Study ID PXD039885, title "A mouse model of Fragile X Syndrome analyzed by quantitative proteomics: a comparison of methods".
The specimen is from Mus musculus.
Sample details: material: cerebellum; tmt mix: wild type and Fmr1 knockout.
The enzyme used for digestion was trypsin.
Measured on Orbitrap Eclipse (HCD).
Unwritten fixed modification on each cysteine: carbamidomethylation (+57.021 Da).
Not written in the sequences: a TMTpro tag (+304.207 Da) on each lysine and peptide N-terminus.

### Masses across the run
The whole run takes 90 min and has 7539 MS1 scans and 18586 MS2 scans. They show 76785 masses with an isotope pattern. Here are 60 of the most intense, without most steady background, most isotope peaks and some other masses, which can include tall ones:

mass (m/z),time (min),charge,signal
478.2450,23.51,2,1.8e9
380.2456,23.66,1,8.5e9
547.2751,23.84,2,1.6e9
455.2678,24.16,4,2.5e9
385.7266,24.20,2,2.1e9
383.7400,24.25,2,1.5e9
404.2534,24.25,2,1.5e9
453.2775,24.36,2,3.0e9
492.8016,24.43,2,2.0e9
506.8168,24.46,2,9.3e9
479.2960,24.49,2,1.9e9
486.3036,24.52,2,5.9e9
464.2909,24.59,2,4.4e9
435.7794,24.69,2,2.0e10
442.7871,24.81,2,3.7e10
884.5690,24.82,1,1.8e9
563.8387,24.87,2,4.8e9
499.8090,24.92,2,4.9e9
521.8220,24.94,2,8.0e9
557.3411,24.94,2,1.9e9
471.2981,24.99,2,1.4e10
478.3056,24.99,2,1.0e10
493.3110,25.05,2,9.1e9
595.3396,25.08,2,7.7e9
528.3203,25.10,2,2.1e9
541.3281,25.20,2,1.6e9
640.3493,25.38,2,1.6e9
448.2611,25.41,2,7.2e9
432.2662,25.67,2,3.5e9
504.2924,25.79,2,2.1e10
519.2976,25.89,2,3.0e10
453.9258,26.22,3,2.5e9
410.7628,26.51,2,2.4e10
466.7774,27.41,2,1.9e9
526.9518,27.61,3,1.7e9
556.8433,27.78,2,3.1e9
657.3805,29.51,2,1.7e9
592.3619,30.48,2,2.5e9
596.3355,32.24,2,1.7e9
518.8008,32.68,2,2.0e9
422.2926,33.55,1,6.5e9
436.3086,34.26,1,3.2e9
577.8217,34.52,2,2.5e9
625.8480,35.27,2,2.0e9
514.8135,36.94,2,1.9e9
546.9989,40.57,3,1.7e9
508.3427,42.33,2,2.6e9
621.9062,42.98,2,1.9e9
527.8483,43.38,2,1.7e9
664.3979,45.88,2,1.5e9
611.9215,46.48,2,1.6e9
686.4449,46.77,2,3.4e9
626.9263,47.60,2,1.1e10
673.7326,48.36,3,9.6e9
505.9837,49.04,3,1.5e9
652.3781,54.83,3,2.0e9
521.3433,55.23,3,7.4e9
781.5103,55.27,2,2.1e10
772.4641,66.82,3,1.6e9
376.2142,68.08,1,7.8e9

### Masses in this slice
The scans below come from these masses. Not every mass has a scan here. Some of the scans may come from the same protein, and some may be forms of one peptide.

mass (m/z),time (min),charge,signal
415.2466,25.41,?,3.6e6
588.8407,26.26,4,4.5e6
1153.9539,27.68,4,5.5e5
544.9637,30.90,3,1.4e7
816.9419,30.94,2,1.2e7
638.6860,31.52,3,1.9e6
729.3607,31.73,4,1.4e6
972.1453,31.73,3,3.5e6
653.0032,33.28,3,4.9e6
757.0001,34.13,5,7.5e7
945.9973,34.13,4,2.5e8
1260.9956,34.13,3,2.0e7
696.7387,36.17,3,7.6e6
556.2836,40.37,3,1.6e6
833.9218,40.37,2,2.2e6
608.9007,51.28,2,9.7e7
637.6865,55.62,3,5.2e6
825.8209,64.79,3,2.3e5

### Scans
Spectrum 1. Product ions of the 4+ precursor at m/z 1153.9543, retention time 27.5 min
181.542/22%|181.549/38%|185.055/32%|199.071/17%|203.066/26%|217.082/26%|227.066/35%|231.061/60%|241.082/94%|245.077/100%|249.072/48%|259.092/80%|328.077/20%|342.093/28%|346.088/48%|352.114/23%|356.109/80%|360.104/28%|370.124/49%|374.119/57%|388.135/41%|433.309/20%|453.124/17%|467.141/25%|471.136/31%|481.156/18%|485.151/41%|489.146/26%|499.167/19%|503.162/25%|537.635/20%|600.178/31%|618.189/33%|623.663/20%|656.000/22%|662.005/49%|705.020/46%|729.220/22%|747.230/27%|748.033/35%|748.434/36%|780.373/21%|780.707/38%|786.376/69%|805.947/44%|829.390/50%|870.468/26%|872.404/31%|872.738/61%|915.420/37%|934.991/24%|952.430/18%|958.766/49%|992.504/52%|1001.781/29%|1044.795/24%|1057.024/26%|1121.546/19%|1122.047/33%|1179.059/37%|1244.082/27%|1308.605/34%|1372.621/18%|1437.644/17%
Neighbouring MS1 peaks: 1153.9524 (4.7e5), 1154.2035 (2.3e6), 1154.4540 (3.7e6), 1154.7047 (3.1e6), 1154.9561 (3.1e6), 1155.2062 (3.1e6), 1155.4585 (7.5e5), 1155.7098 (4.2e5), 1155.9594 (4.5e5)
Fragment annotation: none made
Proposed sequence: not identified

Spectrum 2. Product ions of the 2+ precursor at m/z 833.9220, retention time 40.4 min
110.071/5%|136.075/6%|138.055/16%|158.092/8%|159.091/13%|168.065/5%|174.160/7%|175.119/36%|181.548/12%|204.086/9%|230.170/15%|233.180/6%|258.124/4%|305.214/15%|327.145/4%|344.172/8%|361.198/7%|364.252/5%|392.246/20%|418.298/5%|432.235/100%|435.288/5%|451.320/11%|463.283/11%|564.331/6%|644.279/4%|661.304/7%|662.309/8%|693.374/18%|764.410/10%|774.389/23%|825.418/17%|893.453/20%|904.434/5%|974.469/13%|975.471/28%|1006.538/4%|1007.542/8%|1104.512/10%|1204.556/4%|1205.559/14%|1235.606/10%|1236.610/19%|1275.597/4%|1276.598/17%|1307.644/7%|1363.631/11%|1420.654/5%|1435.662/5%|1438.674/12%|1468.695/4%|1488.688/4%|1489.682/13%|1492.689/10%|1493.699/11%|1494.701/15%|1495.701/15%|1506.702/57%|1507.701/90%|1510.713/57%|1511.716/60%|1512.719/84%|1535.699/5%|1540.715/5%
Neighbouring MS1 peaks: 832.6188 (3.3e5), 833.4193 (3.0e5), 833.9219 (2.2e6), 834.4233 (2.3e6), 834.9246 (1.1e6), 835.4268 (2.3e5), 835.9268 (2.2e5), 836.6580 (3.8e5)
Fragment annotation: y1 +R at 175.119 | y2 +W at 361.198 | y3 +A at 432.235 | y6 +GGD at 661.304 | y7 +L at 774.389 | y9 +AE at 974.469 | y11 +TE at 1204.556 | y12 +A at 1275.597 | b1 +S at 392.246 | b2 +A at 463.283 | b3 +T at 564.331 | b4 +E at 693.374 | b5 +A at 764.410 | b6 +E at 893.453 | b7 +L at 1006.538 | b10 +GGD at 1235.606 | y1-NH3 at 158.092 | y2-NH3 at 344.172 | y6-NH3 at 644.279 | a1 at 364.252 | a2 at 435.288 | Imm-W at 159.091 | tag ion at 305.214
Proposed sequence: SATEAELGGDAWR - high

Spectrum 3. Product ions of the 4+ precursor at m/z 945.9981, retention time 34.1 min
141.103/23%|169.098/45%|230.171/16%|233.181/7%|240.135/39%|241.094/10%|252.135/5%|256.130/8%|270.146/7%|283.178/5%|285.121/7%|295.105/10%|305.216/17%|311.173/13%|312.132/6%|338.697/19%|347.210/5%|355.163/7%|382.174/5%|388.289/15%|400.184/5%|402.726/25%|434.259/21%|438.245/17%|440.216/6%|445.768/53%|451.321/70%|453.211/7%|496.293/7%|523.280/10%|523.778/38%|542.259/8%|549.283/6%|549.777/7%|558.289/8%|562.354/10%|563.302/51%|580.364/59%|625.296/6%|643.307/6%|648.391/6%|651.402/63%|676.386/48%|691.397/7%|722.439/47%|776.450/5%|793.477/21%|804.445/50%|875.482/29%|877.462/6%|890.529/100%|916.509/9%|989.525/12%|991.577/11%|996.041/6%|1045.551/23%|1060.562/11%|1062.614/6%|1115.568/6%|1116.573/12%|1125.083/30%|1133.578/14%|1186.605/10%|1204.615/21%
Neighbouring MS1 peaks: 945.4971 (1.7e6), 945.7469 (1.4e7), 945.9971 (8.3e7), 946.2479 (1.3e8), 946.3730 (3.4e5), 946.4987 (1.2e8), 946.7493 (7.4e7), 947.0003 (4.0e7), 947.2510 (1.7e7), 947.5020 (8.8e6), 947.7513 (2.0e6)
Fragment annotation: y1 +K at 451.321 | y2 +E at 580.364 | y3 +A at 651.402 | y4 +A at 722.439 | y5 +A at 793.477 | y6 +P at 890.529 | y6++ at 445.768 | y7 +T at 991.577 | y7++ at 496.293 | y8 +A at 1062.614 | y29+++ at 1116.573 | b1 +E at 434.259 | b2 +E at 563.302 | b3 +L at 676.386 | b4 +Q at 804.445 | b5 +A at 875.482 | b6 +N at 989.525 | b8 +GS at 1133.578 | b9 +A at 1204.615 | b14++ at 996.041 | b15++ +E at 1060.562 | b16++ +E at 1125.083 | y2-H2O at 562.354 | y5-NH3 at 776.450 | b8-H2O at 1115.568 | b9-H2O at 1186.605 | a3 at 648.391 | internal AP-CO at 141.103 | internal AP at 169.098 | internal APA at 240.135 | internal ATP-H2O at 252.135 | internal SAP at 256.130 | internal ATP at 270.146 | internal APAA at 311.173 | internal PAAD at 355.163 | internal PASGS at 400.184 | internal PAAAE at 440.216 | internal KEE at 691.397 | internal PAADKE at 916.509 | tag ion at 305.216
Proposed sequence: EELQANGSAPAADKEEPASGSAATPAAAEK - high

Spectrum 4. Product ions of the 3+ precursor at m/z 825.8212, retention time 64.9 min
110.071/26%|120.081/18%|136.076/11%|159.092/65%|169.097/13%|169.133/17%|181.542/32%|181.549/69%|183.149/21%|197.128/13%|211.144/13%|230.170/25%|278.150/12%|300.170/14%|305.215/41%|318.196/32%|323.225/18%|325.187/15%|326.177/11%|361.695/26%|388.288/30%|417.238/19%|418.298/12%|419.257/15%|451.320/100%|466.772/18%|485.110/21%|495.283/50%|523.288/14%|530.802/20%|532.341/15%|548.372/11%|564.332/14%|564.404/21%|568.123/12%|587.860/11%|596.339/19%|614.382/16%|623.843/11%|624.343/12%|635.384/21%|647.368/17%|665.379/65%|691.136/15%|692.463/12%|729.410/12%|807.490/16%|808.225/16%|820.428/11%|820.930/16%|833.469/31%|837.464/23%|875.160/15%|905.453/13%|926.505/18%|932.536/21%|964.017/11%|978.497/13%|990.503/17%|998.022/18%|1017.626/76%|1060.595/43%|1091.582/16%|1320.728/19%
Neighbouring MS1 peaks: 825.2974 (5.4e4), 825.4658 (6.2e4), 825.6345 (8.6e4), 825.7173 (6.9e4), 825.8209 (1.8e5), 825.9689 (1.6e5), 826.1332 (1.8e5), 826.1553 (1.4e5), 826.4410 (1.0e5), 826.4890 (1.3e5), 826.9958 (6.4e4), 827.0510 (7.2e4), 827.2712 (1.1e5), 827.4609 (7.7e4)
Fragment annotation: y1 +K at 451.320 | y2 +L at 564.404 | y3 +Q at 692.463 | y4 +D at 807.490 | y6 +PI at 1017.626 | b3 +STA at 564.332 | b4 +T at 665.379 | b6 +PA at 833.469 | b7 +V at 932.536 | b9 +GA at 1060.595 | b4-H2O at 647.368 | internal PAVG at 325.187 | Imm-W at 159.092 | tag ion at 305.215
Proposed sequence: STATPAVGAWLVPIDQLK - high

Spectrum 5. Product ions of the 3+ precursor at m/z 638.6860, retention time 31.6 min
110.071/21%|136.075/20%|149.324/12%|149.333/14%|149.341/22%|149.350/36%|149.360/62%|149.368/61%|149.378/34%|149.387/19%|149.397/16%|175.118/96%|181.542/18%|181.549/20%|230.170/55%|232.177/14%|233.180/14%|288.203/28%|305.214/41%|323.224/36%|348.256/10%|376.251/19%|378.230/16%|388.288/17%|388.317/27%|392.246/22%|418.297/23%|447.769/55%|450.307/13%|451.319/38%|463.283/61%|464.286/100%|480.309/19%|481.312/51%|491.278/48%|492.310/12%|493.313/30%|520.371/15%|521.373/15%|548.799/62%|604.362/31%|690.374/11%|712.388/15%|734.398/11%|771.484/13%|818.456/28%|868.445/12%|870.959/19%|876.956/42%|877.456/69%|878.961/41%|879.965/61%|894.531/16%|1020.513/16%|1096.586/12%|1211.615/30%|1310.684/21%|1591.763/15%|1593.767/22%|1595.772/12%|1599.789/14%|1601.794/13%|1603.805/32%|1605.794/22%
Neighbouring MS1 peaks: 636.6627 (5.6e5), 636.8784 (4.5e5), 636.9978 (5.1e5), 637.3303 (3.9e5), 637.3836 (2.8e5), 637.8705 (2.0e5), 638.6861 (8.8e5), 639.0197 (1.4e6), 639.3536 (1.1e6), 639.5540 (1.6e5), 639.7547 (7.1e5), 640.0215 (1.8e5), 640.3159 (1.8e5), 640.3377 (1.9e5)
Fragment annotation: y1 +R at 175.118 | y5 at 894.531 | y5++ at 447.769 | y7 +SD at 1096.586 | y7++ at 548.799 | y8 +D at 1211.615 | y9 +V at 1310.684 | y10++ +I at 712.388 | b1 +A at 376.251 | b2 +D at 491.278 | b3 +I at 604.362 | b5 +VD at 818.456 | b7 +SD at 1020.513 | a1 at 348.256 | a2 at 463.283 | tag ion at 305.214
Proposed sequence: ADIVDSDTAKDR - high

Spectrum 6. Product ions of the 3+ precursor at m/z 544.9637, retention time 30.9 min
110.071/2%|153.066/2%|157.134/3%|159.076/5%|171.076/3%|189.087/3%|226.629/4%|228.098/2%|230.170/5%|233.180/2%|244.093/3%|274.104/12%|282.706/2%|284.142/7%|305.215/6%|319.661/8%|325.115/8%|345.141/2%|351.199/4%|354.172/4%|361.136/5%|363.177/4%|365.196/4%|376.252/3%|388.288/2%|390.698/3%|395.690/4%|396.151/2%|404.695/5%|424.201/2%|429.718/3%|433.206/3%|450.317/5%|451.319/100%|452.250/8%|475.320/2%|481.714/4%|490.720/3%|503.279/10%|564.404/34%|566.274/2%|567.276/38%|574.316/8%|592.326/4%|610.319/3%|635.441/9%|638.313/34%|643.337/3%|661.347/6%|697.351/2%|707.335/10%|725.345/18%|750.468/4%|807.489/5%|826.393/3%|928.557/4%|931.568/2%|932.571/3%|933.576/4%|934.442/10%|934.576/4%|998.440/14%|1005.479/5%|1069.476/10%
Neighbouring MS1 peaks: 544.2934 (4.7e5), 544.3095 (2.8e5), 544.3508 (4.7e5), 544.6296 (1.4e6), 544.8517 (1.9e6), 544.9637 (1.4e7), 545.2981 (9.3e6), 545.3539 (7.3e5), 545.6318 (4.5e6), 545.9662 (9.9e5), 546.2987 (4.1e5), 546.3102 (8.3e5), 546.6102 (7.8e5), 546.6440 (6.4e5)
Fragment annotation: y1 +K at 451.319 | y2 +I at 564.404 | y2++ at 282.706 | y3 +A at 635.441 | y4 +D at 750.468 | y5 +G at 807.489 | b1 +M[Oxidation] at 452.250 | b2 +D at 567.276 | b3 +A at 638.313 | b4 +S at 725.345 | b5 +T at 826.393 | b7 +GD at 998.440 | b8 +A at 1069.476 | b2-CH4SO at 503.279 | b3-CH4SO at 574.316 | b4-CH4SO at 661.347 | b4-H2O at 707.335 | b7-CH4SO at 934.442 | b8-CH4SO at 1005.479 | a3 at 610.319 | a4 at 697.351 | internal AS at 159.076 | internal ST-H2O at 171.076 | internal ST at 189.087 | internal GDA at 244.093 | internal DAS at 274.104 | internal TGDA at 345.141 | internal STGD at 361.136 | tag ion at 305.215
Proposed sequence: M[Oxidation]DASTGDAIK - high

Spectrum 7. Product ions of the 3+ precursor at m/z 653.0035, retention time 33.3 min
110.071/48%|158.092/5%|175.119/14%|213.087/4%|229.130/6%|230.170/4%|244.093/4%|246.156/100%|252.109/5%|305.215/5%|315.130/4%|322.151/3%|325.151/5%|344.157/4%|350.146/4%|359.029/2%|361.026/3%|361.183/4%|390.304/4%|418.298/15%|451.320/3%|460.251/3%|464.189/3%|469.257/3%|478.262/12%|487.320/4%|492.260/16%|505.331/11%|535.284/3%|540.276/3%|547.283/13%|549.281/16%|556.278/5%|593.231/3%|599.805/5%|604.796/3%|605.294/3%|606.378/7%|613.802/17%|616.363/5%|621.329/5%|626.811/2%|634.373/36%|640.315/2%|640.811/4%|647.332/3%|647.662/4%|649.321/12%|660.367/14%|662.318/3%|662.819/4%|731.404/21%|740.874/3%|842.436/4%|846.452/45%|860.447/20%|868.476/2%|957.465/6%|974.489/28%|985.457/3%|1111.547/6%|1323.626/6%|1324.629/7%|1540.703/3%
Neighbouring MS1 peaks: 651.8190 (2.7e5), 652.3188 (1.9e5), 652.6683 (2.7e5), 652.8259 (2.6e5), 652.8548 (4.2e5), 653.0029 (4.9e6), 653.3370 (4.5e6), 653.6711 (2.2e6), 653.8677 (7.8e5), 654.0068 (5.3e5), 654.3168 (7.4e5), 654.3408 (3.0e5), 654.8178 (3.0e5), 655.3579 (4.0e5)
Fragment annotation: y1 +R at 175.119 | y2 +A at 246.156 | y3 +D at 361.183 | y4 +V at 460.251 | y5 +S at 547.283 | y6 +L at 660.367 | y7 +A at 731.404 | y8 +E at 860.447 | y9 +N at 974.489 | y10 +H at 1111.547 | y10++ at 556.278 | y12 +PD at 1323.626 | y12++ at 662.318 | b1 +L at 418.298 | b2 +S at 505.331 | b3 +E at 634.373 | b5 +PD at 846.452 | b6++ +H at 492.260 | b7++ +N at 549.281 | b8++ +E at 613.802 | b9++ +A at 649.321 | y1-NH3 at 158.092 | y2-NH3 at 229.130 | y3-NH3 at 344.157 | y8-H2O at 842.436 | y9-NH3 at 957.465 | b2-H2O at 487.320 | b3-H2O at 616.363 | b7-H2O++ at 540.276 | b8-H2O++ at 604.796 | b8-NH3++ at 605.294 | b9-H2O++ at 640.315 | b9-NH3++ at 640.811 | a1 at 390.304 | a3 at 606.378 | p-NH3+++ at 647.332 | internal PD at 213.087 | internal NE at 244.093 | internal HN at 252.109 | internal NEA at 315.130 | internal PDH at 350.146 | internal PDHN at 464.189 | internal PDHNE at 593.231 | Imm-H at 110.071 | tag ion at 305.215 | p-NH3+++ isotope at 647.662 | y12++ isotope at 662.819 | y12 isotope at 1324.629
Proposed sequence: LSEPDHNEALSVDAR - high

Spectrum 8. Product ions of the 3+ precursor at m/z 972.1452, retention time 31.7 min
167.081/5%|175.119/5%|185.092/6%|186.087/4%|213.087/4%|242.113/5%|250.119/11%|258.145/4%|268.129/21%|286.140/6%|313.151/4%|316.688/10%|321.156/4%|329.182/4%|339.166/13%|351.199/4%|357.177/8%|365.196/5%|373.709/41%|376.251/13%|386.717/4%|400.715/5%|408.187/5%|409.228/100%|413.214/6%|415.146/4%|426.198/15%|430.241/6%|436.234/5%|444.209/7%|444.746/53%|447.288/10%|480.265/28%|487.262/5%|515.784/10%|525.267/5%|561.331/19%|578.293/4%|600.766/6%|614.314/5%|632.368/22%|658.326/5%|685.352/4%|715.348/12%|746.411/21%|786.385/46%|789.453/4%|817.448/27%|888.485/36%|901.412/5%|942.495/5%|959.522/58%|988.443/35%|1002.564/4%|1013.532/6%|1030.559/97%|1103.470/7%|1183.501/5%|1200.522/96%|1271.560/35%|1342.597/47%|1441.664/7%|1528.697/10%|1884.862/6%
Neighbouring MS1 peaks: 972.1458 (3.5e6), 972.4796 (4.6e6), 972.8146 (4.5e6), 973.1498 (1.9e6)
Fragment annotation: y1 +R at 175.119 | y4 +PGT at 430.241 | y5 +G at 487.262 | y8 +GGG at 658.326 | y9 +G at 715.348 | y10 +A at 786.385 | y11 +D at 901.412 | y12 +S at 988.443 | y13 +D at 1103.470 | y14 +P at 1200.522 | y14++ at 600.766 | y15 +A at 1271.560 | y16 +A at 1342.597 | y17 +V at 1441.664 | y18 +S at 1528.697 | y22 at 1884.862 | b1 +A at 376.251 | b2 +A at 447.288 | b3 +N at 561.331 | b4 +A at 632.368 | b5 +N at 746.411 | b6 +A at 817.448 | b7 +A at 888.485 | b8 +A at 959.522 | b9 +A at 1030.559 | y4-NH3 at 413.214 | y8-NH3++ at 321.156 | y14-NH3 at 1183.501 | b8-NH3 at 942.495 | b9-NH3 at 1013.532 | a6 at 789.453 | a9 at 1002.564 | internal PS-H2O at 167.081 | internal PS at 185.092 | internal AN at 186.087 | internal PD at 213.087 | internal ASV at 258.145 | internal PST-H2O at 268.129 | internal PST at 286.140 | internal GPGT at 313.151 | internal ASVA at 329.182 | internal APST at 357.177 | internal PDSD at 415.146 | internal PSTAS at 444.209
Proposed sequence: AANANAAAAPSTASVAAPDSDAGGGGGPGTR - high

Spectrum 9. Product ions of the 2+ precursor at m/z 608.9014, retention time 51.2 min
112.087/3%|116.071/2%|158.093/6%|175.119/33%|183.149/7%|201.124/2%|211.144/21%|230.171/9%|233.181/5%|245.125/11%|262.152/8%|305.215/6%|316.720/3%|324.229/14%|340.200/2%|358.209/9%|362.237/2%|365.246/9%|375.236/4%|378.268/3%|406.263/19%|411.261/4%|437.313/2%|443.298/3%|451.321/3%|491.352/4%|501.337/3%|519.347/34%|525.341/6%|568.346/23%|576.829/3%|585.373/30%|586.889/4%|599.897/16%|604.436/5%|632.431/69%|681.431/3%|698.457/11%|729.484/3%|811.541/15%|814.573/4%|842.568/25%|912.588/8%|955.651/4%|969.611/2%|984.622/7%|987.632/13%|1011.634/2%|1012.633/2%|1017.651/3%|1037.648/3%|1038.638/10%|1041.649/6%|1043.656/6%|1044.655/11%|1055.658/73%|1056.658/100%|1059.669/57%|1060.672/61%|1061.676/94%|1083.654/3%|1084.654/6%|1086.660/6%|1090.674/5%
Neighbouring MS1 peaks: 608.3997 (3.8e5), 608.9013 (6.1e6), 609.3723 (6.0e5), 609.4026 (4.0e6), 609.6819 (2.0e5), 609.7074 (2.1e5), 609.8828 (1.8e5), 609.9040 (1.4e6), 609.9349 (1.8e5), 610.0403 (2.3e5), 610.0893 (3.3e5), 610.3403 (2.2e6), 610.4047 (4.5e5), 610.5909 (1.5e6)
Fragment annotation: y1 +R at 175.119 | y2 +S at 262.152 | y3 +I at 375.236 | y5 +PL at 585.373 | y6 +L at 698.457 | y7 +L at 811.541 | b1 +T at 406.263 | b2 +L at 519.347 | b3 +L at 632.431 | b4 +P at 729.484 | b5 +L at 842.568 | b6 +I at 955.651 | y1-NH3 at 158.093 | y2-NH3 at 245.125 | y3-NH3 at 358.209 | y5-NH3 at 568.346 | y6-NH3 at 681.431 | b2-H2O at 501.337 | a1 at 378.268 | a2 at 491.352 | a3 at 604.436 | a5 at 814.573 | p-H2O++ at 599.897 | internal LLP at 324.229 | internal PLIS at 411.261 | internal LLPL at 437.313 | Imm-R-NH3 at 112.087 | tag ion at 305.215
Proposed sequence: TLLPLISR - high

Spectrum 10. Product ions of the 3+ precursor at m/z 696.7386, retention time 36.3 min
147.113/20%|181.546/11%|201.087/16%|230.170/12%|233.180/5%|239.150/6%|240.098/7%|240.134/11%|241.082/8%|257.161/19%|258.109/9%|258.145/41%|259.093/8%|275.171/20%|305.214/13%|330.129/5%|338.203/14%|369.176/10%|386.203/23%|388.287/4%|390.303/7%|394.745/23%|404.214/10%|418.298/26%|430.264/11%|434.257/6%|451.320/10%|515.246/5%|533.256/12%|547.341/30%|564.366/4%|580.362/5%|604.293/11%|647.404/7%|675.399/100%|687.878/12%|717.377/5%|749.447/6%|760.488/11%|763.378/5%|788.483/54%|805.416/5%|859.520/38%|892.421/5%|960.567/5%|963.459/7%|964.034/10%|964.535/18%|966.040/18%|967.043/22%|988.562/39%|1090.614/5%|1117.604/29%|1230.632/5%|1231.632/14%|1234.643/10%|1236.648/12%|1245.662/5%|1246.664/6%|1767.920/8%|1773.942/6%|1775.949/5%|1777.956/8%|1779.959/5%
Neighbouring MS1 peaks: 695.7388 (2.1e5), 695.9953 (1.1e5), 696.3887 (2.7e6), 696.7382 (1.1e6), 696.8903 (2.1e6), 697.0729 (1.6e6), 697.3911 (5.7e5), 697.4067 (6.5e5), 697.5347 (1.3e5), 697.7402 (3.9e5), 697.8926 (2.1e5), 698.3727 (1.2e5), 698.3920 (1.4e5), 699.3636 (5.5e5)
Fragment annotation: y1 +K at 451.320 | y2 +E at 580.362 | b1 +E at 434.257 | b4 +EAE at 763.378 | b5 +E at 892.421 | b6 +A at 963.459 | tag ion at 305.214
Proposed sequence: EEAEEALKEK - fairly high

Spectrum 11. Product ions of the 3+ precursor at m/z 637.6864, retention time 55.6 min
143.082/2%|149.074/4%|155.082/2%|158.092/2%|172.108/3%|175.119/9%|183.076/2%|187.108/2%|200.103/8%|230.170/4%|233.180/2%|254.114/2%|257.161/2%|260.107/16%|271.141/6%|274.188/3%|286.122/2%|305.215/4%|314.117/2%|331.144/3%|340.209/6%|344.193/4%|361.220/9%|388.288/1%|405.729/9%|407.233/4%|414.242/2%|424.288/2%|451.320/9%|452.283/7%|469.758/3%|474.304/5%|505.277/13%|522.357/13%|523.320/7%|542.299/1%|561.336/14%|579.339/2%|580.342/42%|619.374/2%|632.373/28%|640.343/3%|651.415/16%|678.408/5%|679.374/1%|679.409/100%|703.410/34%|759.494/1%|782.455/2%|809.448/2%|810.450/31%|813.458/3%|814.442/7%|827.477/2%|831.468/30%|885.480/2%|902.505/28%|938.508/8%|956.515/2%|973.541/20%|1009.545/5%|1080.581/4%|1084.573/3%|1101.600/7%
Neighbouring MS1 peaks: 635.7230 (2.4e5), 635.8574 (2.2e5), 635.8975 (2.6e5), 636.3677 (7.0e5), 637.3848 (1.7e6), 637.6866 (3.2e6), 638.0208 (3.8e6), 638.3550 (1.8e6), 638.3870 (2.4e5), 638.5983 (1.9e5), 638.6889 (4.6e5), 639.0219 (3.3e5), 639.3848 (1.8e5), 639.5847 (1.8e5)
Fragment annotation: y1 +R at 175.119 | y2 +V at 274.188 | y3 +S at 361.220 | y4 +I at 474.304 | y5 +S at 561.336 | y6 +A at 632.373 | y7 +A at 703.410 | y8 +Q at 831.468 | y9 +A at 902.505 | y10 +A at 973.541 | y11 +Q at 1101.600 | b1 +F at 452.283 | b2 +A at 523.320 | b3 +G at 580.342 | b4 +V at 679.409 | b5 +M at 810.450 | b6 +Q at 938.508 | b7 +A at 1009.545 | b8 +A at 1080.581 | y1-NH3 at 158.092 | y2-NH3 at 257.161 | y3-NH3 at 344.193 | y3-H2O++ at 172.108 | y8-H2O at 813.458 | y8-NH3 at 814.442 | y8-H2O++ at 407.233 | y9-NH3 at 885.480 | y10-NH3 at 956.515 | y11-NH3 at 1084.573 | y11-H2O++ at 542.299 | a1 at 424.288 | a4 at 651.415 | a5 at 782.455 | internal AA at 143.082 | internal SV at 187.108 | internal QA at 200.103 | internal MQ at 260.107 | internal QAA at 271.141 | internal MQA at 331.144 | tag ion at 305.215
Proposed sequence: FAGVMQAAQAASISVR - high

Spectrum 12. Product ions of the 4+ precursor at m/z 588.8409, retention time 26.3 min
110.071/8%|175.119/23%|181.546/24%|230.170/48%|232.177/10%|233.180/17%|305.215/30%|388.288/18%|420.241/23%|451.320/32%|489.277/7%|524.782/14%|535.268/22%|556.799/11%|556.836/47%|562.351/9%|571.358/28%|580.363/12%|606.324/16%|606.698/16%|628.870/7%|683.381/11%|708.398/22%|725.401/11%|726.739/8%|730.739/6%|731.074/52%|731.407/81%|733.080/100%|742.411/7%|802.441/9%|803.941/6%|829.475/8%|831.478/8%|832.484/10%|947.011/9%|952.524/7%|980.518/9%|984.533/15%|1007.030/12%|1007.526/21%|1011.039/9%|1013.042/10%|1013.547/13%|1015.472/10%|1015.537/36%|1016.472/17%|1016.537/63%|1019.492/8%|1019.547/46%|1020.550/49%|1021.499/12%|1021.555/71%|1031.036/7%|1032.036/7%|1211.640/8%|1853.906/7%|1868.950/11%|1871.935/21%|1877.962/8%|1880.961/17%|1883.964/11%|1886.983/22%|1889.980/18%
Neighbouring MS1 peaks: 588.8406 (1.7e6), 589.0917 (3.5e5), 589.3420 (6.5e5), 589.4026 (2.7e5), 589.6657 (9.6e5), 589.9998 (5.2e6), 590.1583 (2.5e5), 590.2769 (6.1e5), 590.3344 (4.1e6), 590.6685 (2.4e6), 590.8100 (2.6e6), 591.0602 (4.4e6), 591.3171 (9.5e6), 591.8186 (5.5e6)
Fragment annotation: y1 +K at 451.320 | y2 +E at 580.363 | y4++ +EK at 571.358 | y5++ +D at 628.870 | y7+++ +KE at 606.698 | b1 +D at 420.241 | b2 +D at 535.268 | b5 +KED at 1211.640 | b5++ at 606.324 | y2-H2O at 562.351 | tag ion at 305.215
Proposed sequence: DDKEDEKEK - fairly high

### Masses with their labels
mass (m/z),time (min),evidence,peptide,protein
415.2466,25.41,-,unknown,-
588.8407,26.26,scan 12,DDKEDEKEK,Ddx46
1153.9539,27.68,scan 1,unknown,-
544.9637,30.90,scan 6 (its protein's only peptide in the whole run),M[Oxidation]DASTGDAIK,Fermt2 (rests on one peptide)
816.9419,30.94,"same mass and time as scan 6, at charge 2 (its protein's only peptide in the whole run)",M[Oxidation]DASTGDAIK,Fermt2 (rests on one peptide)
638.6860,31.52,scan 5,ADIVDSDTAKDR,Bltp1
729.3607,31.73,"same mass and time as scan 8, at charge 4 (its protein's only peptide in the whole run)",AANANAAAAPSTASVAAPDSDAGGGGGPGTR,Scrt1 (rests on one peptide)
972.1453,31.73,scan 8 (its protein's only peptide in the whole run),AANANAAAAPSTASVAAPDSDAGGGGGPGTR,Scrt1 (rests on one peptide)
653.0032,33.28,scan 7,LSEPDHNEALSVDAR,Top3b
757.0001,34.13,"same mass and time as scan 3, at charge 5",EELQANGSAPAADKEEPASGSAATPAAAEK,Marcks
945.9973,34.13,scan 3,EELQANGSAPAADKEEPASGSAATPAAAEK,Marcks
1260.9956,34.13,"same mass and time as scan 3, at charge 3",EELQANGSAPAADKEEPASGSAATPAAAEK,Marcks
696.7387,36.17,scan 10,EEAEEALKEK,Srrt
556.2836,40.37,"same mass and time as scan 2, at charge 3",SATEAELGGDAWR,Top3b
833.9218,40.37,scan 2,SATEAELGGDAWR,Top3b
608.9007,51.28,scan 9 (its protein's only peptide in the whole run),TLLPLISR,Col7a1 (rests on one peptide)
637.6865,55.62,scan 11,FAGVMQAAQAASISVR,Hmgcl
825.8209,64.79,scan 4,STATPAVGAWLVPIDQLK,Bltp1

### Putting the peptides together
- Scans 2 and 7: 2 peptides of DNA topoisomerase 3-beta-1 (Top3b, Q9Z321). These scans cover residues 167-181 and 395-407 of its 862 residues.
- Scans 4 and 5: 2 peptides of Bridge-like lipid transfer protein family member 1 (Bltp1, A2AAE1). These scans cover residues 2031-2048 and 2480-2491 of its 5005 residues.